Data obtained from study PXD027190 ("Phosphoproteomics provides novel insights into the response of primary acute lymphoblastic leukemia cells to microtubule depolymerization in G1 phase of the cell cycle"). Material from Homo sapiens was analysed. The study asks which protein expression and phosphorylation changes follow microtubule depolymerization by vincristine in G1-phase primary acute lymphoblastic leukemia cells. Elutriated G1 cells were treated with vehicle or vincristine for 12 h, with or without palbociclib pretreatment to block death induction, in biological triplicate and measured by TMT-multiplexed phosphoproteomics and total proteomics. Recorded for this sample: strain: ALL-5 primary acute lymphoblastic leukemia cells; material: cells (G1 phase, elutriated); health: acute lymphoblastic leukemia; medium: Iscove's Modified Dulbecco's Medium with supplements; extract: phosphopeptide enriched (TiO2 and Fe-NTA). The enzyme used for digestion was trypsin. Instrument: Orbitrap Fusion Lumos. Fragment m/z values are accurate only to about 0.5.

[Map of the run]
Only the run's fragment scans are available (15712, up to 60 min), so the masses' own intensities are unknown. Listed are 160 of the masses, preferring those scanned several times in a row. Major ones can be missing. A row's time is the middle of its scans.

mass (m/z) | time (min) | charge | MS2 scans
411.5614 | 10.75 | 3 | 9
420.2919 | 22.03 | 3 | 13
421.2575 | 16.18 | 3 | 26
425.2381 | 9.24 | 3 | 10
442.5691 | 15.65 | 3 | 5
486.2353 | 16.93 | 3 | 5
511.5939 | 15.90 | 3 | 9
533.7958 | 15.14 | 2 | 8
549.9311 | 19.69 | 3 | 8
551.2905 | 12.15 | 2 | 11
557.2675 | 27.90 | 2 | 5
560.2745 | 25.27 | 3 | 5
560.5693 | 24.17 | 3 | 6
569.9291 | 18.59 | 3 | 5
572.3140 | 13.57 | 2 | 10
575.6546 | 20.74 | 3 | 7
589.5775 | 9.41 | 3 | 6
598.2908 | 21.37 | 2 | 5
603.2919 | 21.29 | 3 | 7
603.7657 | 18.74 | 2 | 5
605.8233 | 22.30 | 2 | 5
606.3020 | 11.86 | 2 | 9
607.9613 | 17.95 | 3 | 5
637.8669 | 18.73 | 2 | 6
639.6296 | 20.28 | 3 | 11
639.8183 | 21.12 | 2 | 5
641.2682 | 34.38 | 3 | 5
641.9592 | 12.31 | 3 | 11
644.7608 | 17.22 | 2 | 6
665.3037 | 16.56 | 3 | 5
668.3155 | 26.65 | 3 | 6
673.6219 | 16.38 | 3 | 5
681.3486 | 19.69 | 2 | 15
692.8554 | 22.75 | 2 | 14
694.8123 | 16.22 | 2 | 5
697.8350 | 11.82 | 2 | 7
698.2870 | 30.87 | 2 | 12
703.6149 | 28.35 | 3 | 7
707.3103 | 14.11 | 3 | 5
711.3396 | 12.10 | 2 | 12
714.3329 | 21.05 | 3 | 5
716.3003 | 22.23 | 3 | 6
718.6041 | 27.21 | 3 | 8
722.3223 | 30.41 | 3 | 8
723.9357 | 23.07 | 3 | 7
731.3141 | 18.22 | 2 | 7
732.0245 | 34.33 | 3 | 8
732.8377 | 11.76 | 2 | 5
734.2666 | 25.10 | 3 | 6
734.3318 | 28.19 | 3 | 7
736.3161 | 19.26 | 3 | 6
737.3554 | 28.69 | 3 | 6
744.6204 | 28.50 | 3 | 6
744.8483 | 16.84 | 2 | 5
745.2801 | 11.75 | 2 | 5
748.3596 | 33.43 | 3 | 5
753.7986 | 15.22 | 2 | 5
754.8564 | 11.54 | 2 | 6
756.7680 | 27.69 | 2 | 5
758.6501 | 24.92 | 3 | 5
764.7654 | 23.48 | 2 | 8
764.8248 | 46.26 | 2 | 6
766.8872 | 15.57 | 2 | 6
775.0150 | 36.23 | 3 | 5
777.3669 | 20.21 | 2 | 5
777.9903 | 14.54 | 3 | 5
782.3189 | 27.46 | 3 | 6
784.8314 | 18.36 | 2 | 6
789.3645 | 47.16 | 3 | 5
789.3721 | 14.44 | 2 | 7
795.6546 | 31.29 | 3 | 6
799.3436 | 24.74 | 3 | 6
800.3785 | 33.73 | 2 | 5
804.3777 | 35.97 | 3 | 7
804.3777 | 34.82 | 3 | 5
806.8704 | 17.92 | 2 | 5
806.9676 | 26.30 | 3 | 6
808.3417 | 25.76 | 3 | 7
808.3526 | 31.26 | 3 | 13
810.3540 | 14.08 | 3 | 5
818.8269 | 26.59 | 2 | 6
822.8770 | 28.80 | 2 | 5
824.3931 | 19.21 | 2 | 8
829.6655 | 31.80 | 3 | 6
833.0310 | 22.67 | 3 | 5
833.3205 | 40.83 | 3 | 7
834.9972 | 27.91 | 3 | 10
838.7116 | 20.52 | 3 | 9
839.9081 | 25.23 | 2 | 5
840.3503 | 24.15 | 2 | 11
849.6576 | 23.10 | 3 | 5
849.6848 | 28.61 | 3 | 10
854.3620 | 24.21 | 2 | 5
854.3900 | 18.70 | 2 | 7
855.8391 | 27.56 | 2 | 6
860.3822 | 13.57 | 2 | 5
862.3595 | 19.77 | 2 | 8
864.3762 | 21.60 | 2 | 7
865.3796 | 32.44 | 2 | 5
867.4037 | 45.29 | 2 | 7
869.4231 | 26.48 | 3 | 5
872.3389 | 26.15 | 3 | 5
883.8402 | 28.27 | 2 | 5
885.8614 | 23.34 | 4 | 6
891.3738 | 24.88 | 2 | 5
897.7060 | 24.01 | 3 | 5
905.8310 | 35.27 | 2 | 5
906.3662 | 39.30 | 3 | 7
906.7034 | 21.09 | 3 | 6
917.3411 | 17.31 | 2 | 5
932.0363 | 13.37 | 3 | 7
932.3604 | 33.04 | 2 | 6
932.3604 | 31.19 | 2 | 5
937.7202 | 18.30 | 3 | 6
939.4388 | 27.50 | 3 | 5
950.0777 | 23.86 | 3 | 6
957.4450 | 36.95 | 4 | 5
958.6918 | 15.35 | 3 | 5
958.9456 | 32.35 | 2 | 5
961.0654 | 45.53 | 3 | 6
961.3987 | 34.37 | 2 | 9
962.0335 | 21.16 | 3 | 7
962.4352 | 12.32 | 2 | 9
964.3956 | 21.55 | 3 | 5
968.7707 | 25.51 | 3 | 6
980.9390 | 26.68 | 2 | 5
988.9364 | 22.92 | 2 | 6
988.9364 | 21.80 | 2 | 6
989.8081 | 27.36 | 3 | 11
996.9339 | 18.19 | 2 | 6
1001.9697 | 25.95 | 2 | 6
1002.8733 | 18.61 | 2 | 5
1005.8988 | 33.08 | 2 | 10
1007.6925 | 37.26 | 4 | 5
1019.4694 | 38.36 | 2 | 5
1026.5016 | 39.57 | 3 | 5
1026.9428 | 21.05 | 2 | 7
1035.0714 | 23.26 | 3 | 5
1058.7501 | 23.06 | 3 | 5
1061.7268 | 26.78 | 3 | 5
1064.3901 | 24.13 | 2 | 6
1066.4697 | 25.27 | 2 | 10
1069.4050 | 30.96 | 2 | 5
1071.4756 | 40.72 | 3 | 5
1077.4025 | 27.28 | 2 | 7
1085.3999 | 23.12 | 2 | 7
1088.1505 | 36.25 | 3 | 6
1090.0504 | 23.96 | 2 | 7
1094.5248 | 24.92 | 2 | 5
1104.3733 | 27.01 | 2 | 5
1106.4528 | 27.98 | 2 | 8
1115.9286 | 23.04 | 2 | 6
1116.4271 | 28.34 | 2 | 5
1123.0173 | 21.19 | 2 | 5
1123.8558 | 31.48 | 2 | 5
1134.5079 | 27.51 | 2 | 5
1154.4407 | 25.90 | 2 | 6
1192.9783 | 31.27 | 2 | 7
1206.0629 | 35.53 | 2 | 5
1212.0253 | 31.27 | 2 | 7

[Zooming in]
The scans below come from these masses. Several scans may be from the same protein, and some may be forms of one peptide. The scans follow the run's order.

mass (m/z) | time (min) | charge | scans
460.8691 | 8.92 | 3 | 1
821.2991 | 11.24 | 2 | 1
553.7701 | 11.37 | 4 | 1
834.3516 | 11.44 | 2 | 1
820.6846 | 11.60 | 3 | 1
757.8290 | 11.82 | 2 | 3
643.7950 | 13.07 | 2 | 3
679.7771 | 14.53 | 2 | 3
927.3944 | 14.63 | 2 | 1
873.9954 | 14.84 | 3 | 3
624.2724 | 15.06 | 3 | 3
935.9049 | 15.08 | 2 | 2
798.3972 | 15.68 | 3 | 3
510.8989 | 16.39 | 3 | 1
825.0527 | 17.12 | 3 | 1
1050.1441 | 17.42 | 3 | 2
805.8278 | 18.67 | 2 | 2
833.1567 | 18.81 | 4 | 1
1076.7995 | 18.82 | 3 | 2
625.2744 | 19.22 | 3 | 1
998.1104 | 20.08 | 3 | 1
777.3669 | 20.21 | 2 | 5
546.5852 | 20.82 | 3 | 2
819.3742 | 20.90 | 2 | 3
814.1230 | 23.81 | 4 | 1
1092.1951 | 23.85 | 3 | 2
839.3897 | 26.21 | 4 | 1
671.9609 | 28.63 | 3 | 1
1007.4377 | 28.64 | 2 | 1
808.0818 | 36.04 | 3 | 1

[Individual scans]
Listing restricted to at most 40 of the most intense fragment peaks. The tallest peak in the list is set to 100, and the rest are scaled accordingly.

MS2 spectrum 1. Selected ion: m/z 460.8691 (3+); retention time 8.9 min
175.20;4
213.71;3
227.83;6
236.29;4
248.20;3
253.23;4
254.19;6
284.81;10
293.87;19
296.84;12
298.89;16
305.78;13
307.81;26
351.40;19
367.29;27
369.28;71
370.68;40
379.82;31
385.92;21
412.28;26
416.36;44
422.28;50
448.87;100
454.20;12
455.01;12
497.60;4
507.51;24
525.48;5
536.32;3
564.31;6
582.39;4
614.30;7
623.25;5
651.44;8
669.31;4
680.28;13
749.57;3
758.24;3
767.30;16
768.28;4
Match: (tmt)-HSC(cam)SGSS(ph)PPR
Conf.: 98%
Other possibilities: nothing close
Protein: Serine/arginine repetitive matrix protein 2 (SRRM2, Q9UQ35)
Ion assignments: 369.28 is y3, 370.68 is b5-H2O²⁺, 379.82 is b5²⁺, 367.29 is b1, 307.81 is b3²⁺, 507.51 is y9²⁺, 351.40 is b4²⁺, 767.30 is y7, 680.28 is y6, 454.20 is b2, 614.30 is b3, 227.83 is b2²⁺, 254.19 is y2-H2O, 623.25 is y5, 768.28 is y7 13C, 582.39 is y6-H3PO4, 669.31 is y7-H3PO4, 175.20 is y1, 758.24 is b5, 536.32 is y4

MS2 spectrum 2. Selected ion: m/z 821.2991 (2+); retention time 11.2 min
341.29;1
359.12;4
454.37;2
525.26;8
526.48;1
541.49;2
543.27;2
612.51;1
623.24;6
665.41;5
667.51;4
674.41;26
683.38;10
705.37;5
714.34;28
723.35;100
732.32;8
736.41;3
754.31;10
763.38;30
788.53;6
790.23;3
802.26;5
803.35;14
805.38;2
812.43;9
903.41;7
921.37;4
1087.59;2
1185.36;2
Match: (tmt)-SHSGS(ph)SS(ph)PS(ph)PSR
Conf.: 35%
Other possibilities: (tmt)-SHSGSS(ph)S(ph)PS(ph)PSR - 30%; (tmt)-SHS(ph)GSSS(ph)PS(ph)PSR - 10%
Protein: Serine/arginine repetitive matrix protein 2 (SRRM2, Q9UQ35), if the peptide is right
Ion assignments for the leading candidate: 754.31 is b6-H3PO4, 812.43 is p-H2O²⁺, 525.26 is y5-H3PO4, 623.24 is y5, 921.37 is b7-H3PO4, 359.12 is y3, 667.51 is b5-H3PO4, 790.23 is y6, 454.37 is b2, 1185.36 is b9-H3PO4

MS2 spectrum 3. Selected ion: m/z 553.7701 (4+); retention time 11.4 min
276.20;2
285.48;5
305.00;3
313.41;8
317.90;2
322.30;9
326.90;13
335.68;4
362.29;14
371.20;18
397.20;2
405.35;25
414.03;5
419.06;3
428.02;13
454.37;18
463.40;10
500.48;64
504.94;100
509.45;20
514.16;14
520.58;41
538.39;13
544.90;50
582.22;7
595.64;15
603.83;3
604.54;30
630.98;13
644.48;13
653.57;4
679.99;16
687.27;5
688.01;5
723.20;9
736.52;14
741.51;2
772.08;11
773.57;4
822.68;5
Match: (tmt)-THTTALAGRS(ph)PS(ph)PASGRR
Conf.: 55%
Other possibilities: (tmt)-THTTALAGRS(ph)PSPAS(ph)GRR - 25%; (tmt)-THTTALAGRSPS(ph)PAS(ph)GRR - 15%
Protein: Serine/arginine repetitive matrix protein 2 (SRRM2, Q9UQ35)
Ion assignments for the leading candidate: 604.54 is b10-H3PO4²⁺, 454.37 is y8²⁺ or b7-H2O²⁺, 371.20 is b5²⁺ or y3-NH3, 679.99 is y12²⁺, 736.52 is y13²⁺ or b12-H3PO4²⁺, 644.48 is y11²⁺ or b10-H2O²⁺, 428.02 is b6²⁺, 630.98 is y12-H3PO4²⁺, 772.08 is y14²⁺, 463.40 is b7²⁺, 723.20 is y14-H3PO4²⁺ or b5-H2O, 322.30 is y6²⁺, 687.27 is y13-H3PO4²⁺, 822.68 is y15²⁺, 335.68 is b4²⁺, 773.57 is y15-H3PO4²⁺, 741.51 is b5

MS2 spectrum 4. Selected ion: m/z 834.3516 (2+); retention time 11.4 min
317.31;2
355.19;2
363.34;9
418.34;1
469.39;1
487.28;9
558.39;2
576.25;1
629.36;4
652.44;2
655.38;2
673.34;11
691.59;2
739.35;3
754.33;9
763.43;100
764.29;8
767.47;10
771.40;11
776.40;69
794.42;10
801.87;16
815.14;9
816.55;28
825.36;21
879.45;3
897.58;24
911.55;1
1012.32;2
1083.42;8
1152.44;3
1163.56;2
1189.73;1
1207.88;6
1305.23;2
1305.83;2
Match: (tmt)-STS(ph)ADSASSSDTSR
Conf.: 95%
Other possibilities: nothing close
Protein: Serine/arginine repetitive matrix protein 2 (SRRM2, Q9UQ35)
Ion assignments: 897.58 is y9, 825.36 is p-H2O²⁺, 673.34 is b5-H3PO4, 771.40 is b5, 363.34 is y3, 754.33 is b5-NH3, 487.28 is b3-H3PO4, 1083.42 is y11, 1207.88 is b11-H3PO4, 739.35 is y7, 879.45 is y9-H2O, 1152.44 is y12-H3PO4, 558.39 is b4-H3PO4, 1012.32 is y10, 317.31 is b1, 652.44 is y6, 418.34 is b2

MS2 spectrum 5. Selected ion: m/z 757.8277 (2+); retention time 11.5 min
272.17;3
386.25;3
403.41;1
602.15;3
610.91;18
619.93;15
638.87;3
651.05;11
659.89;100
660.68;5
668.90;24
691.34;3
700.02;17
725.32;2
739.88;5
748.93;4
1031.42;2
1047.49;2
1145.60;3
Match: (tmt)-RS(ph)RS(ph)LSS(ph)PR
Conf.: 45%
Other possibilities: (tmt)-RS(ph)RSLS(ph)S(ph)PR - 20%; (tmt)-RSRS(ph)LS(ph)S(ph)PR - 15%; (tmt)-RS(ph)RS(ph)LS(ph)SPR - 5%
Protein: Serine/arginine repetitive matrix protein 2 (SRRM2, Q9UQ35)
Ion assignments for the leading candidate: 748.93 is p-H2O²⁺, 691.34 is b3-H2O, 272.17 is y2, 1145.60 is b7-H3PO4, 386.25 is b1, 1031.42 is y8-H3PO4

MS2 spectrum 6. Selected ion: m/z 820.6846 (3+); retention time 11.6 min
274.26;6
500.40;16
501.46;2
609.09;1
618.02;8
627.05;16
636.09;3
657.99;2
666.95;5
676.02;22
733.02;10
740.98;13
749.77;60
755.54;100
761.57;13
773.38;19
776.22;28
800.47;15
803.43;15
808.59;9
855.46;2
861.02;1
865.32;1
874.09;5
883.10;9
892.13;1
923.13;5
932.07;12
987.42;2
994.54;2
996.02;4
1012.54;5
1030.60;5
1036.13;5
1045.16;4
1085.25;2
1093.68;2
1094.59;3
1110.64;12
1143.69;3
Match: (tmt)-GQSQTS(ph)PDHRSDTSS(ph)PEVR
Conf.: 65%
Other possibilities: (tmt)-GQS(ph)QTSPDHRSDTSS(ph)PEVR - 15%; (tmt)-GQSQTSPDHRS(ph)DTSS(ph)PEVR - 5%
Protein: Serine/arginine repetitive matrix protein 2 (SRRM2, Q9UQ35)
Ion assignments for the leading candidate: 676.02 is y11²⁺, 627.05 is y11-H3PO4²⁺, 500.40 is y4, 803.43 is b12²⁺, 800.47 is b6-H3PO4, 932.07 is b15-H3PO4²⁺, 1110.64 is b8, 733.02 is y13-H3PO4²⁺, 274.26 is y2, 666.95 is y11-H2O²⁺, 1012.54 is b8-H3PO4, 1045.16 is b17-H3PO4²⁺, 1094.59 is b18-H3PO4²⁺, 1143.69 is b18²⁺, 855.46 is y7, 501.46 is y4 13C

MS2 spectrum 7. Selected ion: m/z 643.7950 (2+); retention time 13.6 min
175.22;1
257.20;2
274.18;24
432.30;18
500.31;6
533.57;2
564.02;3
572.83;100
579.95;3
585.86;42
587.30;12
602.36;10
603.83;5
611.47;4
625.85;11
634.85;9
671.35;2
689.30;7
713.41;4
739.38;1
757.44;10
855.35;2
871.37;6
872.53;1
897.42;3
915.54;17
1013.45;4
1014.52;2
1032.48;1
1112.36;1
Match: (tmt)-SDTS(ph)SPEVR
Conf.: 75%
Other possibilities: (tmt)-SDTSS(ph)PEVR - 20%
Protein: Serine/arginine repetitive matrix protein 2 (SRRM2, Q9UQ35)
Ion assignments for the leading candidate: 274.18 is y2, 432.30 is b2, 915.54 is b7-H3PO4, 587.30 is y5, 602.36 is b4-H3PO4, 757.44 is y7-H3PO4, 634.85 is p-H2O²⁺, 689.30 is b5-H3PO4, 500.31 is y4, 1013.45 is b7, 855.35 is y7, 1014.52 is b8-H3PO4, 257.20 is y2-NH3, 872.53 is y8-H3PO4, 175.22 is y1

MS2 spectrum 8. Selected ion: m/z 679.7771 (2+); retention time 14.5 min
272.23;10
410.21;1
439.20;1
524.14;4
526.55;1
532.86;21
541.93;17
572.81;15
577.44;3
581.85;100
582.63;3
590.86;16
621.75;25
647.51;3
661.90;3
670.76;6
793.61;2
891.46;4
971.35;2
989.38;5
Match: (tmt)-S(ph)RS(ph)LSS(ph)PR
Conf.: 35%
Other possibilities: (tmt)-S(ph)RSLS(ph)S(ph)PR - 25%; (tmt)-SRS(ph)LS(ph)S(ph)PR - 15%
Protein: Serine/arginine repetitive matrix protein 2 (SRRM2, Q9UQ35), if the peptide is right
Ion assignments for the leading candidate: 272.23 is y2, 670.76 is p-H2O²⁺, 989.38 is b6-H3PO4, 439.20 is y3

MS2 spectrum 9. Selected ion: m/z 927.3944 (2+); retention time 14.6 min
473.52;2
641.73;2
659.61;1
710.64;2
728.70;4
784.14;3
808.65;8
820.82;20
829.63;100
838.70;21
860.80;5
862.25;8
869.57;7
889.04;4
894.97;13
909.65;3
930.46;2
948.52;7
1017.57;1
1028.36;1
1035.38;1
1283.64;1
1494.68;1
Match: (tmt)-SRS(ph)VS(ph)PC(cam)SNVESR
Conf.: 40%
Other possibilities: (tmt)-SRSVS(ph)PC(cam)S(ph)NVESR - 20%; (tmt)-SRS(ph)VSPC(cam)S(ph)NVESR - 10%; (tmt)-S(ph)RSVS(ph)PC(cam)SNVESR - 5%
Protein: Serine/arginine repetitive matrix protein 2 (SRRM2, Q9UQ35), if the peptide is right
Ion assignments for the leading candidate: 808.65 is b5-H3PO4, 948.52 is y8, 930.46 is y8-H2O, 1494.68 is b11-H3PO4, 1283.64 is y11-H3PO4, 1017.57 is y9-H3PO4

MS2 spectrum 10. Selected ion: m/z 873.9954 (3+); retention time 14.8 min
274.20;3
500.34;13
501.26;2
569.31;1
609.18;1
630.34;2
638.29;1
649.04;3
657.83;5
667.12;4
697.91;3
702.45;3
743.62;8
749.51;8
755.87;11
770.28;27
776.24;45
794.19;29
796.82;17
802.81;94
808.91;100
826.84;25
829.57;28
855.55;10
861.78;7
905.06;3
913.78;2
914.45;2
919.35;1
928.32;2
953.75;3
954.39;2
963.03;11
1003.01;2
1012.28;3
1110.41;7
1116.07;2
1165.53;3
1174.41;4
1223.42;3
Match: (tmt)-GQSQTS(ph)PDHRS(ph)DTS(ph)S(ph)PEVR
Conf.: 50%
Other possibilities: (tmt)-GQSQT(ph)SPDHRS(ph)DTS(ph)S(ph)PEVR - 20%; (tmt)-GQSQTS(ph)PDHRS(ph)DT(ph)SS(ph)PEVR - 10%; (tmt)-GQS(ph)QTSPDHRS(ph)DTS(ph)S(ph)PEVR - 5%
Protein: Serine/arginine repetitive matrix protein 2 (SRRM2, Q9UQ35)
Ion assignments for the leading candidate: 794.19 is b12-H3PO4²⁺, 500.34 is y4, 755.87 is y11²⁺, 1110.41 is b8, 861.78 is y13²⁺, 667.12 is y5, 1174.41 is b18-H3PO4²⁺, 702.45 is b10²⁺, 1223.42 is b18²⁺, 274.20 is y2, 928.32 is b14-H3PO4²⁺, 630.34 is b4, 501.26 is y4 13C, 569.31 is y5-H3PO4

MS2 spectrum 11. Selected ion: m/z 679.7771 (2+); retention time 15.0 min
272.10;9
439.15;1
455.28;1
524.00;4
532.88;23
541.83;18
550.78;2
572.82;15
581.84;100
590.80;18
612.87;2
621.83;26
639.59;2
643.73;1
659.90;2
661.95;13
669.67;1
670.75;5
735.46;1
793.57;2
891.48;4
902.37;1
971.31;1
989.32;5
Match: (tmt)-S(ph)RS(ph)LSS(ph)PR
Conf.: 70%
Other possibilities: (tmt)-S(ph)RSLS(ph)S(ph)PR - 10%; (tmt)-S(ph)RS(ph)LS(ph)SPR - 5%
Protein: Serine/arginine repetitive matrix protein 2 (SRRM2, Q9UQ35)
Ion assignments for the leading candidate: 272.10 is y2, 989.32 is b6-H3PO4, 670.75 is p-H2O²⁺, 735.46 is b4-H3PO4, 455.28 is b2-H3PO4, 902.37 is b5-H2O, 439.15 is y3

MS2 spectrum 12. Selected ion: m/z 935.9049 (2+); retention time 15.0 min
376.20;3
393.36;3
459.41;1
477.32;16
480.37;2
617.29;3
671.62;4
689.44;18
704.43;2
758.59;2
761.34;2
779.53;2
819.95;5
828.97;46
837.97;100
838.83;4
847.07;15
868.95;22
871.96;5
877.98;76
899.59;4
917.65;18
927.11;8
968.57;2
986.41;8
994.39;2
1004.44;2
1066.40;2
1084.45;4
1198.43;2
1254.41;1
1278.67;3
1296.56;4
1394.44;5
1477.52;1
Match: (tmt)-YSHSGSS(ph)S(ph)PDTK(tmt)
Conf.: 50%
Other possibilities: (tmt)-YSHSGS(ph)SS(ph)PDTK(tmt) - 35%; (tmt)-YSHSGS(ph)S(ph)SPDTK(tmt) - 10%
Protein: Serine/arginine repetitive matrix protein 2 (SRRM2, Q9UQ35)
Ion assignments for the leading candidate: 689.44 is y4, 477.32 is y2, 927.11 is p-H2O²⁺, 1394.44 is b10, 1084.45 is b8-H3PO4, 1296.56 is b10-H3PO4, 617.29 is b3, 376.20 is y1, 393.36 is b1, 704.43 is b4, 761.34 is b5, 1477.52 is b11-H2O

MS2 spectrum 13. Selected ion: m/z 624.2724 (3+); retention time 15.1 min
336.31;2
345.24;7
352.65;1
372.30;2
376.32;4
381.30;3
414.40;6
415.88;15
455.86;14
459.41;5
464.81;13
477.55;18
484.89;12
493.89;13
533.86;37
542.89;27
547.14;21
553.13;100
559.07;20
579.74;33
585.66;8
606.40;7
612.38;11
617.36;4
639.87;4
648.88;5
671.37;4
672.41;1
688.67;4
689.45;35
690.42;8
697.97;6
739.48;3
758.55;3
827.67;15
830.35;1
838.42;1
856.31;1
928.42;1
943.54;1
Match: (tmt)-YSHSGS(ph)SS(ph)PDTK(tmt)
Conf.: 45%
Other possibilities: (tmt)-YSHS(ph)GSSS(ph)PDTK(tmt) - 35%; (tmt)-YS(ph)HSGSSS(ph)PDTK(tmt) - 5%; (tmt)-YSHSGSS(ph)S(ph)PDTK(tmt) - 5%
Protein: Serine/arginine repetitive matrix protein 2 (SRRM2, Q9UQ35)
Ion assignments for the leading candidate: 689.45 is y4, 542.89 is b8-H3PO4²⁺, 547.14 is y7-H2O²⁺ or y7-NH3²⁺, 477.55 is y2, 415.88 is b6-H3PO4²⁺, 455.86 is b6-H2O²⁺, 493.89 is y11³⁺, 464.81 is b6²⁺ or y10³⁺, 690.42 is y4 13C, 345.24 is y4²⁺, 697.97 is b10²⁺, 648.88 is b10-H3PO4²⁺, 376.32 is y1, 617.36 is b3, 671.37 is y4-H2O, 758.55 is y5-H3PO4, 381.30 is b5²⁺, 672.41 is y4-H2O 13C, 928.42 is b6, 830.35 is b6-H3PO4, 943.54 is y6

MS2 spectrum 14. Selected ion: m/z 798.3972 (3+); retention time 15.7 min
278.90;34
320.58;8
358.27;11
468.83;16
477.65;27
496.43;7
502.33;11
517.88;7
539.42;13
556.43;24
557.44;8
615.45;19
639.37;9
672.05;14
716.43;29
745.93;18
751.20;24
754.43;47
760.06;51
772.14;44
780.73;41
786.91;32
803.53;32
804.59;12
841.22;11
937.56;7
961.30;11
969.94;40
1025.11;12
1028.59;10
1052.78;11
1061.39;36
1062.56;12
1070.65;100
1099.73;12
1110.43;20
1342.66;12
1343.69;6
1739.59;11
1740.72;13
Match: (tmt)-QGSITSPQANEQSVT(ph)PQRR
Conf.: 65%
Other possibilities: (tmt)-QGSITSPQANEQS(ph)VTPQRR - 30%
Protein: Serine/arginine repetitive matrix protein 2 (SRRM2, Q9UQ35)
Ion assignments for the leading candidate: 969.94 is y18-H3PO4²⁺, 1061.39 is b18-H3PO4²⁺, 278.90 is y4²⁺, 786.91 is y13-H2O²⁺, 803.53 is b6, 716.43 is b5, 477.65 is y8-H3PO4²⁺, 556.43 is y4, 1110.43 is b18²⁺, 615.45 is b4, 672.05 is b11²⁺, 539.42 is y4-NH3, 1099.73 is b9, 804.59 is b6 13C, 1342.66 is b11, 502.33 is b3, 841.22 is y15-H3PO4²⁺, 358.27 is b1, 1028.59 is b8, 557.44 is y4 13C, 320.58 is y5-H3PO4²⁺, 937.56 is y16-H2O²⁺, 1343.69 is b11 13C

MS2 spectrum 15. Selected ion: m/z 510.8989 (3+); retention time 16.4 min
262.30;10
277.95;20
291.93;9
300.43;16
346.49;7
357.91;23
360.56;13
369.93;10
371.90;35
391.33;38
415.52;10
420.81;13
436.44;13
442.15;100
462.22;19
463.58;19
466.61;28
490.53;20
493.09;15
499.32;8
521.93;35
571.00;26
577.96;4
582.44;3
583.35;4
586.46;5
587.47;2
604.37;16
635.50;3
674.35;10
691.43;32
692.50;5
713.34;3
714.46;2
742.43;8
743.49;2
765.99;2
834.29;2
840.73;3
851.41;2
Match: (tmt)-SVS(ph)PC(cam)SNVESR
Conf.: 75%
Other possibilities: (tmt)-S(ph)VSPC(cam)SNVESR - 25%
Protein: Serine/arginine repetitive matrix protein 2 (SRRM2, Q9UQ35)
Ion assignments for the leading candidate: 391.33 is y3, 371.90 is b5-H3PO4²⁺, 691.43 is y6, 571.00 is b8²⁺, 604.37 is y5, 420.81 is b5²⁺, 262.30 is y2, 415.52 is b6-H3PO4²⁺, 742.43 is b5-H3PO4, 346.49 is y6²⁺, 692.50 is y6 13C, 583.35 is b3, 582.44 is b4-H3PO4, 635.50 is b9²⁺, 851.41 is y7, 743.49 is b5-H3PO4 13C

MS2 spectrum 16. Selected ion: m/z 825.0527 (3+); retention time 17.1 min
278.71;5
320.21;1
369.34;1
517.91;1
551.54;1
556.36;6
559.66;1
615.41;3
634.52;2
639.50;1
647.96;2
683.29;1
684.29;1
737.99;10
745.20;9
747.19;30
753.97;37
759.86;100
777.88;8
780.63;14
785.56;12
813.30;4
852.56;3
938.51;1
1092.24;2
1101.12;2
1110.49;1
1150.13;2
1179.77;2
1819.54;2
Match: (tmt)-QGSITS(ph)PQANEQSVT(ph)PQRR
Conf.: 80%
Other possibilities: (tmt)-QGSIT(ph)SPQANEQSVT(ph)PQRR - 10%; (tmt)-QGS(ph)ITSPQANEQSVT(ph)PQRR - 5%
Protein: Serine/arginine repetitive matrix protein 2 (SRRM2, Q9UQ35)
Ion assignments for the leading candidate: 747.19 is y12²⁺ or y13-H3PO4²⁺, 785.56 is b6-H3PO4, 556.36 is y4, 278.71 is y4²⁺, 615.41 is b4, 1150.13 is b18²⁺, 1101.12 is b18-H3PO4²⁺, 1179.77 is b9, 639.50 is y5-H3PO4

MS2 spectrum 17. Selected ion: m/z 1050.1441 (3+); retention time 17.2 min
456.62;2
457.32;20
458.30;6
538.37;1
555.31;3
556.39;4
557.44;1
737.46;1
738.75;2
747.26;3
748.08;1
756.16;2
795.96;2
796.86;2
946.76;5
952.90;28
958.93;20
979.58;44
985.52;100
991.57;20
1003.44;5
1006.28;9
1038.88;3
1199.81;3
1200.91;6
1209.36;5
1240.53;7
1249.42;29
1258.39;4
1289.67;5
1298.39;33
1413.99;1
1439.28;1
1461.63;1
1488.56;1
Match: (tmt)-SGT(ph)PPRQGSITS(ph)PQANEQSVT(ph)PQRR
Conf.: 30%
Other possibilities: (tmt)-S(ph)GTPPRQGSITS(ph)PQANEQSVT(ph)PQRR - 10%; (tmt)-SGT(ph)PPRQGS(ph)ITSPQANEQSVT(ph)PQRR - 10%; (tmt)-SGT(ph)PPRQGSITS(ph)PQANEQS(ph)VTPQRR - 5%
Protein: Serine/arginine repetitive matrix protein 2 (SRRM2, Q9UQ35), if the peptide is right
Ion assignments for the leading candidate: 1249.42 is y21²⁺, 457.32 is b3-H3PO4, 458.30 is b3-H3PO4 13C, 1200.91 is y20²⁺, 556.39 is y4, 555.31 is b3, 795.96 is y13²⁺, 557.44 is y4 13C

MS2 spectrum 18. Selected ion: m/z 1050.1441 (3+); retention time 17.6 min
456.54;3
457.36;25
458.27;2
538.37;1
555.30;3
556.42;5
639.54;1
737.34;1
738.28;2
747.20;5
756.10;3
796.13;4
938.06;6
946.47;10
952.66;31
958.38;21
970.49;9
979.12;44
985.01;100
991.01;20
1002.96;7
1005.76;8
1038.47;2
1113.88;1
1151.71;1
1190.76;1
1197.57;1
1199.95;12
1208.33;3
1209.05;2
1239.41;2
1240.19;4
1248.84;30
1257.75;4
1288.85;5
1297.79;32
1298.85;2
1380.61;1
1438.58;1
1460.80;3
Match: (tmt)-SGT(ph)PPRQGSITS(ph)PQANEQSVT(ph)PQRR
Conf.: 30%
Other possibilities: (tmt)-SGT(ph)PPRQGS(ph)ITSPQANEQSVT(ph)PQRR - 20%; (tmt)-S(ph)GTPPRQGSITS(ph)PQANEQSVT(ph)PQRR - 10%; (tmt)-S(ph)GTPPRQGS(ph)ITSPQANEQSVT(ph)PQRR - 5%
Protein: Serine/arginine repetitive matrix protein 2 (SRRM2, Q9UQ35), if the peptide is right
Ion assignments for the leading candidate: 985.01 is b16²⁺, 1297.79 is y22²⁺, 1248.84 is y22-H3PO4²⁺ or y21²⁺, 457.36 is b3-H3PO4, 556.42 is y4, 1240.19 is y21-H2O²⁺, 796.13 is y13²⁺, 555.30 is b3, 1460.80 is b12-H3PO4, 458.27 is b3-H3PO4 13C

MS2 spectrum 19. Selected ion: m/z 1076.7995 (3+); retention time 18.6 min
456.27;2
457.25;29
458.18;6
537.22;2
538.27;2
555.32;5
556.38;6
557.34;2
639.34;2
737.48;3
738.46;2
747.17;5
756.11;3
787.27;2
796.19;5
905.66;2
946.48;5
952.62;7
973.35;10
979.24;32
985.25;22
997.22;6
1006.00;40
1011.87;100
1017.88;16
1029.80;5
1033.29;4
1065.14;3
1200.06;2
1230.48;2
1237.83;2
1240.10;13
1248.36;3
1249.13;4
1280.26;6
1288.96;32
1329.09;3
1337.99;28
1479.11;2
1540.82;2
Match: unidentified

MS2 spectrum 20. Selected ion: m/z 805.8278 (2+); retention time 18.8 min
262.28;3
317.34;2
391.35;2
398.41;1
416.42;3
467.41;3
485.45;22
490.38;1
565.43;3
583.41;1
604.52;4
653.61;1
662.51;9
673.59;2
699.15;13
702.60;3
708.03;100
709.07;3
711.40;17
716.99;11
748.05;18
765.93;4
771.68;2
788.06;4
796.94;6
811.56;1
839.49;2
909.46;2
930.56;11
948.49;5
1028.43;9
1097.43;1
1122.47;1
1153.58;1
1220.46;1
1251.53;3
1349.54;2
Match: (tmt)-SVS(ph)PC(cam)S(ph)NVESR
Conf.: 98%
Other possibilities: nothing close
Protein: Serine/arginine repetitive matrix protein 2 (SRRM2, Q9UQ35)
Ion assignments: 485.45 is b3-H3PO4, 930.56 is y8-H3PO4, 1028.43 is y8, 662.51 is b4-H2O, 796.94 is p-H2O²⁺, 604.52 is y5, 262.28 is y2, 565.43 is b3-H2O, 416.42 is b2, 1251.53 is b9-H3PO4, 673.59 is y6-H3PO4, 909.46 is b6-H3PO4, 391.35 is y3, 317.34 is b1, 583.41 is b3, 490.38 is y4, 398.41 is b2-H2O

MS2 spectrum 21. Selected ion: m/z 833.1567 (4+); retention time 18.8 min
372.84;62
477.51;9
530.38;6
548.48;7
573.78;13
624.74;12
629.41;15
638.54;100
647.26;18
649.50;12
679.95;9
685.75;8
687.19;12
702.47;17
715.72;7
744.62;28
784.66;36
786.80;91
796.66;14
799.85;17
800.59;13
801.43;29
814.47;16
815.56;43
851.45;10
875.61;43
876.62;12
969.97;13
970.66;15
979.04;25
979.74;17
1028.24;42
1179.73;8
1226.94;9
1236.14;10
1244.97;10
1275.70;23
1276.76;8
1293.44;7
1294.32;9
Match: (tmt)-RGEGDAPFSEPGTTSTQRPSS(ph)PETATK(tmt)
Conf.: 75%
Other possibilities: (tmt)-RGEGDAPFSEPGTTSTQRPS(ph)SPETATK(tmt) - 15%
Protein: Serine/arginine repetitive matrix protein 2 (SRRM2, Q9UQ35)
Ion assignments for the leading candidate: 638.54 is b10²⁺, 786.80 is b21-H3PO4³⁺, 372.84 is b5²⁺, 815.56 is b6, 875.61 is y6, 1028.24 is y17²⁺, 1275.70 is b10, 979.74 is y16²⁺, 702.47 is b18³⁺, 970.66 is y16-H2O²⁺, 629.41 is b4, 573.78 is b9²⁺, 687.19 is b11²⁺, 876.62 is y6 13C, 649.50 is y4, 1244.97 is y22-H3PO4²⁺, 477.51 is y2, 685.75 is y17³⁺, 715.72 is b12²⁺, 548.48 is y3

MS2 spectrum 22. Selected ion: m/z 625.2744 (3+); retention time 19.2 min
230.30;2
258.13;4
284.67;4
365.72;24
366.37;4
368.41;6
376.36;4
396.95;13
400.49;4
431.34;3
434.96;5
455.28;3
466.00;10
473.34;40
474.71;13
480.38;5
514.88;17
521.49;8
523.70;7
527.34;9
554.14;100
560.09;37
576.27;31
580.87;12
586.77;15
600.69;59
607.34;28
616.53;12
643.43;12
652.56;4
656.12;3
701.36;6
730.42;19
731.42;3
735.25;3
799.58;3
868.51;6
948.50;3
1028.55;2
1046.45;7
Match: (tmt)-RS(ph)LS(ph)GSS(ph)PC(cam)PK(tmt)
Conf.: 60%
Other possibilities: (tmt)-RS(ph)LS(ph)GS(ph)SPC(cam)PK(tmt) - 35%
Protein: Serine/arginine repetitive matrix protein 2 (SRRM2, Q9UQ35)
Ion assignments for the leading candidate: 473.34 is y2, 365.72 is y4²⁺, 730.42 is y4, 396.95 is b5-H3PO4²⁺, 521.49 is y7²⁺, 523.70 is b7-H3PO4²⁺, 1046.45 is b7-H3PO4, 368.41 is b4-H3PO4²⁺, 480.38 is b6-H2O²⁺, 284.67 is b3-H3PO4²⁺, 376.36 is y1, 400.49 is y5-H3PO4²⁺, 731.42 is y4 13C, 799.58 is y5-H3PO4, 735.25 is b4-H3PO4

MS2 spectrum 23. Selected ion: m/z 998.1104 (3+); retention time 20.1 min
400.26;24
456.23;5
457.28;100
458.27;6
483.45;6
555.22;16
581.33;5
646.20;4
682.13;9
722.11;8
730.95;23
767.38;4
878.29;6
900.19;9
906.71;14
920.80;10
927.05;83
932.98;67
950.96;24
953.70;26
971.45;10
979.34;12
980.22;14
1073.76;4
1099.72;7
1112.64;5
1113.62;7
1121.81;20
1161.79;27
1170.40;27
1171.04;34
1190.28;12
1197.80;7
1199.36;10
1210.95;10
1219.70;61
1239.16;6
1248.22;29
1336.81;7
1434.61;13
Match: (tmt)-SGT(ph)PPRQGSITS(ph)PQANEQSVT(ph)PQR
Conf.: 35%
Other possibilities: (tmt)-S(ph)GTPPRQGSITS(ph)PQANEQSVT(ph)PQR - 35%
Protein: Serine/arginine repetitive matrix protein 2 (SRRM2, Q9UQ35), if the peptide is right
Ion assignments for the leading candidate: 457.28 is b3-H3PO4, 1219.70 is y21²⁺, 1171.04 is y20²⁺, 1248.22 is b21-H3PO4²⁺, 400.26 is y3, 730.95 is b12-H3PO4²⁺, 555.22 is b3, 980.22 is y17²⁺, 1434.61 is y12, 971.45 is y17-H2O²⁺, 1210.95 is y21-H2O²⁺ or y21-NH3²⁺, 1197.80 is b20-H2O²⁺, 878.29 is y7-NH3, 458.27 is b3-H3PO4 13C, 483.45 is y4-H3PO4, 581.33 is y4, 1073.76 is y19-H3PO4²⁺, 767.38 is y6, 646.20 is b10²⁺

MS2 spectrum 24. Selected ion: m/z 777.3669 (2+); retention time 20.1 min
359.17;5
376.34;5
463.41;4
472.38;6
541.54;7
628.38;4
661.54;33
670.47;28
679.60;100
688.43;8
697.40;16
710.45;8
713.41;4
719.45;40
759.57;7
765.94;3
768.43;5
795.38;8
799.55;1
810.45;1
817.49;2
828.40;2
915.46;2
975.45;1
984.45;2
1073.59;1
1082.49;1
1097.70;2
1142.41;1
Match: (tmt)-EIS(ph)SS(ph)PTSK(tmt)
Conf.: 90%
Other possibilities: (tmt)-EISS(ph)S(ph)PTSK(tmt) - 5%
Protein: Serine/arginine repetitive matrix protein 2 (SRRM2, Q9UQ35)
Ion assignments for the leading candidate: 661.54 is y4, 795.38 is b5-H3PO4, 472.38 is b2, 376.34 is y1, 768.43 is p-H2O²⁺, 463.41 is y2, 628.38 is b4-H3PO4, 915.46 is y6, 1097.70 is y8-H3PO4, 984.45 is y7-H3PO4, 817.49 is y6-H3PO4, 810.45 is y5-H2O

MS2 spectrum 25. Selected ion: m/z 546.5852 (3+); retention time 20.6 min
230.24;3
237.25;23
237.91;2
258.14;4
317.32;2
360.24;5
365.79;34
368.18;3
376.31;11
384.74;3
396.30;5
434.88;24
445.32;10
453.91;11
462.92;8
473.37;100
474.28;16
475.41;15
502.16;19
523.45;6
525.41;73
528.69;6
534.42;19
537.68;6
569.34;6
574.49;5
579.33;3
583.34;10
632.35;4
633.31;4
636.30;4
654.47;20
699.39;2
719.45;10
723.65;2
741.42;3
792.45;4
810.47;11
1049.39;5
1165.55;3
Match: (tmt)-S(ph)LSGSS(ph)PC(cam)PK(tmt)
Conf.: 50%
Other possibilities: (tmt)-SLS(ph)GSS(ph)PC(cam)PK(tmt) - 20%; (tmt)-SLSGS(ph)S(ph)PC(cam)PK(tmt) - 15%
Protein: Serine/arginine repetitive matrix protein 2 (SRRM2, Q9UQ35)
Ion assignments for the leading candidate: 473.37 is y2, 365.79 is y4²⁺, 237.25 is y2²⁺, 654.47 is b4, 534.42 is b8-H3PO4²⁺, 474.28 is y2 13C, 810.47 is b6-H3PO4, 376.31 is y1, 583.34 is b8²⁺, 569.34 is a3, 636.30 is b4-H2O, 633.31 is y3, 1165.55 is b8, 579.33 is b3-H2O, 741.42 is b5

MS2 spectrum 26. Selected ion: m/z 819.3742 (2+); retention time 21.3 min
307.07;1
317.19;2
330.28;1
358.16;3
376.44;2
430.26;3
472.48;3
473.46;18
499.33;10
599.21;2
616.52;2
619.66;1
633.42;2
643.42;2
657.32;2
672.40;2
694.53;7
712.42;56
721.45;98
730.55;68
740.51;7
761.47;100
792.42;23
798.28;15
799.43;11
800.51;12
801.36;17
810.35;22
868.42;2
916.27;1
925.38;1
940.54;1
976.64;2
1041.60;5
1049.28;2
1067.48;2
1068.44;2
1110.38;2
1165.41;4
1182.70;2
Match: (tmt)-SLS(ph)GSS(ph)PC(cam)PK(tmt)
Conf.: 90%
Other possibilities: (tmt)-SLSGS(ph)S(ph)PC(cam)PK(tmt) - 5%
Protein: Serine/arginine repetitive matrix protein 2 (SRRM2, Q9UQ35)
Ion assignments for the leading candidate: 730.55 is y4, 712.42 is y4-H2O, 473.46 is y2, 499.33 is b3-H3PO4, 1041.60 is y7, 1165.41 is b8, 430.26 is b2, 472.48 is y7-H3PO4²⁺, 1067.48 is b8-H3PO4, 1068.44 is b8-H3PO4 13C, 376.44 is y1, 643.42 is b5-H3PO4

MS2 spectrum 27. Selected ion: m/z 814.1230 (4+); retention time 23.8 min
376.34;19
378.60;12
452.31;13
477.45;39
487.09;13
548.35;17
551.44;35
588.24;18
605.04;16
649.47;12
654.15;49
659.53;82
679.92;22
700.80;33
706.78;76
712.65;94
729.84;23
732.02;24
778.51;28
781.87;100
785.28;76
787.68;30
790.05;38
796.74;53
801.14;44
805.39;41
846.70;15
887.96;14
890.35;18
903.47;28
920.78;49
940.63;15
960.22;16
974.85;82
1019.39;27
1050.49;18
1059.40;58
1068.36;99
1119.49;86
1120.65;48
Match: (tmt)-GEGDAPFSEPGTTSTQRPS(ph)S(ph)PETATK(tmt)
Conf.: 60%
Other possibilities: (tmt)-GEGDAPFSEPGTTS(ph)TQRPSS(ph)PETATK(tmt) - 5%; (tmt)-GEGDAPFSEPGTTST(ph)QRPSS(ph)PETATK(tmt) - 5%; (tmt)-GEGDAPFSEPGTTSTQRPSS(ph)PET(ph)ATK(tmt) - 5%
Protein: Serine/arginine repetitive matrix protein 2 (SRRM2, Q9UQ35)
Ion assignments for the leading candidate: 781.87 is b14²⁺, 1068.36 is y17²⁺, 712.65 is y17³⁺, 1119.49 is b9, 974.85 is b17²⁺, 659.53 is b5, 1120.65 is b9 13C, 477.45 is y2, 790.05 is p-H3PO4⁴⁺, 778.51 is y5, 903.47 is b7, 1019.39 is y16²⁺ or y17-H3PO4²⁺, 732.02 is y10²⁺, 376.34 is y1, 890.35 is y13²⁺, 588.24 is b4, 548.35 is y3, 605.04 is y9-H3PO4²⁺, 846.70 is y12²⁺, 940.63 is y14²⁺, 452.31 is b7²⁺, 649.47 is y4

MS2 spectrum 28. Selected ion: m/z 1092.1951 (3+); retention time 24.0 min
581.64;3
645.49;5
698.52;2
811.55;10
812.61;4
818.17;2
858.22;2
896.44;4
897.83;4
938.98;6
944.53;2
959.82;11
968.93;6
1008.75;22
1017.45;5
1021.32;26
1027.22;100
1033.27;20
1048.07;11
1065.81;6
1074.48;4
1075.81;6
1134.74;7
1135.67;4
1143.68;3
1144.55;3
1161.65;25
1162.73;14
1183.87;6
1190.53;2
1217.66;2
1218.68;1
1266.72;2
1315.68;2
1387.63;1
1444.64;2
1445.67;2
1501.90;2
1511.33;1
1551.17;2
Match: (tmt)-SATRPS(ph)PS(ph)PERSSTGPEPPAPTPLLAER
Conf.: 50%
Other possibilities: (tmt)-SATRPS(ph)PSPERS(ph)STGPEPPAPTPLLAER - 10%; (tmt)-SATRPS(ph)PSPERSS(ph)TGPEPPAPTPLLAER - 10%; (tmt)-SATRPSPS(ph)PERS(ph)STGPEPPAPTPLLAER - 5%
Protein: Serine/arginine repetitive matrix protein 2 (SRRM2, Q9UQ35), if the peptide is right
Ion assignments for the leading candidate: 1161.65 is y11, 1008.75 is b17-H3PO4²⁺, 1162.73 is y11 13C, 811.55 is b6-H3PO4, 1134.74 is y22-H3PO4²⁺, 1183.87 is y22²⁺, 938.98 is y18²⁺, 645.49 is b4, 896.44 is y8, 812.61 is b6-H3PO4 13C, 581.64 is y11²⁺, 1144.55 is y11-NH3, 1143.68 is y11-H2O, 1266.72 is y24-H3PO4²⁺, 1501.90 is b27-H3PO4²⁺

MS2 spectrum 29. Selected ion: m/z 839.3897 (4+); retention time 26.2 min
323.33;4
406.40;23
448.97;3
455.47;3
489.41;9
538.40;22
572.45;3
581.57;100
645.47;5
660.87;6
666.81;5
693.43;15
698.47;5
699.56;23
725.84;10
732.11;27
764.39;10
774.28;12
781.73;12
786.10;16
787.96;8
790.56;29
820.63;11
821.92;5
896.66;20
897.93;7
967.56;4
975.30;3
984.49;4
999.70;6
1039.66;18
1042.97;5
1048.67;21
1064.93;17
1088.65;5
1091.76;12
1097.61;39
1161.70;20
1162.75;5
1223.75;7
Match: (tmt)-SATRPS(ph)PS(ph)PERSST(ph)GPEPPAPTPLLAER
Conf.: 35%
Other possibilities: (tmt)-SATRPS(ph)PS(ph)PERSS(ph)TGPEPPAPTPLLAER - 30%; (tmt)-SATRPS(ph)PS(ph)PERS(ph)STGPEPPAPTPLLAER - 10%
Protein: Serine/arginine repetitive matrix protein 2 (SRRM2, Q9UQ35), if the peptide is right
Ion assignments for the leading candidate: 581.57 is y11²⁺, 1097.61 is b17²⁺, 732.11 is b17³⁺ or b18-H3PO4³⁺, 699.56 is b17-H3PO4³⁺, 406.40 is b6-H3PO4²⁺, 538.40 is b8-H3PO4²⁺, 1048.67 is b17-H3PO4²⁺, 896.66 is y8, 1161.70 is y11, 1064.93 is y10, 1091.76 is y20²⁺, 489.41 is b3, 787.96 is b20-H3PO4³⁺, 1223.75 is y22²⁺, 698.47 is y6, 1162.75 is y11 13C, 821.92 is b12²⁺, 645.47 is b4, 1088.65 is b17-H2O²⁺, 323.33 is b4²⁺, 967.56 is y9, 448.97 is y8²⁺

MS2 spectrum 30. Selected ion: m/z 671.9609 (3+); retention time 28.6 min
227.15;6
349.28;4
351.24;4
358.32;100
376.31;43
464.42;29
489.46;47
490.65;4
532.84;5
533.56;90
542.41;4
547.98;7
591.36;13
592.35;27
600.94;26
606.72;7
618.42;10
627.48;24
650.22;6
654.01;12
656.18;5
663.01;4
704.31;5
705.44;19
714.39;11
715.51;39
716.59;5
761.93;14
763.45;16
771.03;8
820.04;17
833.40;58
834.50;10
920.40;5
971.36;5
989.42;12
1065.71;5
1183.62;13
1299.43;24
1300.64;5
Match: (tmt)-S(ph)C(cam)FESS(ph)PDPELK(tmt)
Conf.: 98%
Other possibilities: nothing close
Protein: Serine/arginine repetitive matrix protein 2 (SRRM2, Q9UQ35)
Ion assignments: 358.32 is y1-H2O or y4²⁺, 833.40 is b4, 489.46 is y2, 376.31 is y1, 715.51 is y4, 464.42 is y6²⁺, 1299.43 is b8, 820.04 is b11²⁺, 763.45 is b10²⁺, 591.36 is y8²⁺, 989.42 is b6-H3PO4, 714.39 is b10-H3PO4²⁺, 834.50 is b4 13C, 618.42 is y3, 771.03 is b11-H3PO4²⁺, 547.98 is y7²⁺, 606.72 is y9-H3PO4²⁺, 656.18 is y9²⁺, 716.59 is y4 13C, 704.31 is b3, 920.40 is b5, 490.65 is y2 13C, 542.41 is y8-H3PO4²⁺

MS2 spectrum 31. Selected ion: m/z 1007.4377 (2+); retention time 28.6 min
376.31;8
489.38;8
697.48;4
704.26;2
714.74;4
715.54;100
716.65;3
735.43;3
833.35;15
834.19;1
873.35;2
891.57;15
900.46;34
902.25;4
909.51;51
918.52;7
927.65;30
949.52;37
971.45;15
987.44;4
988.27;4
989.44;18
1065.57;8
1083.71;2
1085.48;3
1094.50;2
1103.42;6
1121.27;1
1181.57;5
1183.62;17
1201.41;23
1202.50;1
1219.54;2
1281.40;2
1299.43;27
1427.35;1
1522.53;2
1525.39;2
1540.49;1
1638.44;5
Same neutral mass as scan 30, at another charge and at about the same time. Recurring here: scan 30's b3, b4, b8, y1, y2 and y4.
Match: (tmt)-S(ph)C(cam)FESS(ph)PDPELK(tmt)
Conf.: 95%
Other possibilities: nothing close
Protein: Serine/arginine repetitive matrix protein 2 (SRRM2, Q9UQ35)
Ion assignments: 715.54 is y4, 909.51 is y6-H2O, 927.65 is y6, 1299.43 is b8, 1201.41 is b8-H3PO4, 989.44 is b6-H3PO4, 833.35 is b4, 376.31 is y1, 489.38 is y2, 1181.57 is y8, 697.48 is y4-H2O, 902.25 is b5-H2O, 735.43 is b4-H3PO4, 716.65 is y4 13C, 704.26 is b3, 1281.40 is b8-H2O, 1083.71 is y8-H3PO4, 834.19 is b4 13C, 1202.50 is b8-H3PO4 13C

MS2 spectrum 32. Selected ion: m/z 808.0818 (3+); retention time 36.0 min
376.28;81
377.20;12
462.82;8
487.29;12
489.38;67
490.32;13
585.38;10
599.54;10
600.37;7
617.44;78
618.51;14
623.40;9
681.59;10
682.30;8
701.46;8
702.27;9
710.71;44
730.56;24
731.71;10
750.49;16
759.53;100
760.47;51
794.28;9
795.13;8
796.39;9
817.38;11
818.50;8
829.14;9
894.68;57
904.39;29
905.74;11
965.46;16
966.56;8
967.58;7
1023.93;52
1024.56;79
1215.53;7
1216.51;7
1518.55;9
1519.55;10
Match: (tmt)-SS(ph)TPPGESYFGVSSLQLK(tmt)
Conf.: 45%
Other possibilities: (tmt)-SST(ph)PPGESYFGVSSLQLK(tmt) - 35%; (tmt)-S(ph)STPPGESYFGVSSLQLK(tmt) - 20%
Protein: Serine/arginine repetitive matrix protein 2 (SRRM2, Q9UQ35)
Ion assignments for the leading candidate: 759.53 is b12²⁺, 376.28 is y1, 617.44 is y3, 489.38 is y2, 894.68 is b15-H2O²⁺, 1023.93 is b17²⁺, 710.71 is b11²⁺ or b12-H3PO4²⁺, 730.56 is y4, 965.46 is b7, 618.51 is y3 13C, 490.32 is y2 13C, 487.29 is b3-H3PO4, 377.20 is y1 13C, 731.71 is y4 13C, 599.54 is b9-H2O²⁺ or y3-H2O, 1519.55 is b12 13C, 585.38 is b3, 794.28 is y12²⁺ or b13-H2O²⁺, 1518.55 is b12, 701.46 is b11-H2O²⁺, 682.30 is b4, 966.56 is b7 13C, 1215.53 is b9

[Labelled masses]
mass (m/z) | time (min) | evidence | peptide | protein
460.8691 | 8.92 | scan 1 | (tmt)-HSC(cam)SGSS(ph)PPR | SRRM2
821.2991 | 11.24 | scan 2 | (tmt)-SHSGS(ph)SS(ph)PS(ph)PSR (only a guess) | SRRM2, if the peptide is right
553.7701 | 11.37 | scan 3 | (tmt)-THTTALAGRS(ph)PS(ph)PASGRR (site uncertain) | SRRM2
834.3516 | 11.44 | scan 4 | (tmt)-STS(ph)ADSASSSDTSR | SRRM2
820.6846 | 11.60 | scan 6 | (tmt)-GQSQTS(ph)PDHRSDTSS(ph)PEVR (site uncertain) | SRRM2
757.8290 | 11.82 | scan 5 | (tmt)-RS(ph)RS(ph)LSS(ph)PR (site uncertain) | SRRM2
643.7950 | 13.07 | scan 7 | (tmt)-SDTS(ph)SPEVR (site uncertain) | SRRM2
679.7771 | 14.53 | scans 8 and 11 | (tmt)-S(ph)RS(ph)LSS(ph)PR (site uncertain) | SRRM2
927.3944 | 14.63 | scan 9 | (tmt)-SRS(ph)VS(ph)PC(cam)SNVESR (only a guess) | SRRM2, if the peptide is right
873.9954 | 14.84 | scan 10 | (tmt)-GQSQTS(ph)PDHRS(ph)DTS(ph)S(ph)PEVR (site uncertain) | SRRM2
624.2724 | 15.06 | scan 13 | (tmt)-YSHSGS(ph)SS(ph)PDTK(tmt) (site uncertain) | SRRM2
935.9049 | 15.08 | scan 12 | (tmt)-YSHSGSS(ph)S(ph)PDTK(tmt) (site uncertain) | SRRM2
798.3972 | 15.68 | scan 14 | (tmt)-QGSITSPQANEQSVT(ph)PQRR (site uncertain) | SRRM2
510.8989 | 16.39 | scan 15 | (tmt)-SVS(ph)PC(cam)SNVESR (site uncertain) | SRRM2
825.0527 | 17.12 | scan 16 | (tmt)-QGSITS(ph)PQANEQSVT(ph)PQRR (site uncertain) | SRRM2
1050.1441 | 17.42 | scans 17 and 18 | (tmt)-SGT(ph)PPRQGSITS(ph)PQANEQSVT(ph)PQRR (only a guess) | SRRM2, if the peptide is right
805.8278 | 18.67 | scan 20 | (tmt)-SVS(ph)PC(cam)S(ph)NVESR | SRRM2
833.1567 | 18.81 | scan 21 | (tmt)-RGEGDAPFSEPGTTSTQRPSS(ph)PETATK(tmt) (site uncertain) | SRRM2
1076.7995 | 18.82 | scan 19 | no label | -
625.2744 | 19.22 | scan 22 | (tmt)-RS(ph)LS(ph)GSS(ph)PC(cam)PK(tmt) (site uncertain) | SRRM2
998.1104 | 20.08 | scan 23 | (tmt)-SGT(ph)PPRQGSITS(ph)PQANEQSVT(ph)PQR (only a guess) | SRRM2, if the peptide is right
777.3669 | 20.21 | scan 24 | (tmt)-EIS(ph)SS(ph)PTSK(tmt) (site uncertain) | SRRM2
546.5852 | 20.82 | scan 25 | (tmt)-S(ph)LSGSS(ph)PC(cam)PK(tmt) (site uncertain) | SRRM2
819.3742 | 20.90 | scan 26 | (tmt)-SLS(ph)GSS(ph)PC(cam)PK(tmt) (site uncertain) | SRRM2
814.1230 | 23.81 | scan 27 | (tmt)-GEGDAPFSEPGTTSTQRPS(ph)S(ph)PETATK(tmt) (site uncertain) | SRRM2
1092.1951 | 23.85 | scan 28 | (tmt)-SATRPS(ph)PS(ph)PERSSTGPEPPAPTPLLAER (only a guess) | SRRM2, if the peptide is right
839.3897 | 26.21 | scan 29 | (tmt)-SATRPS(ph)PS(ph)PERSST(ph)GPEPPAPTPLLAER (only a guess) | SRRM2, if the peptide is right
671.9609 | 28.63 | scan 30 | (tmt)-S(ph)C(cam)FESS(ph)PDPELK(tmt) | SRRM2
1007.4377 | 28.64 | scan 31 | (tmt)-S(ph)C(cam)FESS(ph)PDPELK(tmt) | SRRM2
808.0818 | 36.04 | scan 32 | (tmt)-SS(ph)TPPGESYFGVSSLQLK(tmt) (site uncertain) | SRRM2

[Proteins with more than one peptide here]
- Scans 1, 3, 4, 5, 6, 7, 10, 11, 12, 13, 14, 15, 16, 20, 21, 22, 24, 25, 26, 27, 30, 31 and 32: 17 peptides of Serine/arginine repetitive matrix protein 2 (SRRM2, Q9UQ35). These scans cover residues 263-276, 286-329, 452-460, 758-766, 777-787, 852-882, 889-898, 952-962, 967-978 and 1041-1077 of its 2752 residues. Scans 2, 8, 9, 17, 18, 23, 28 and 29 may belong here too.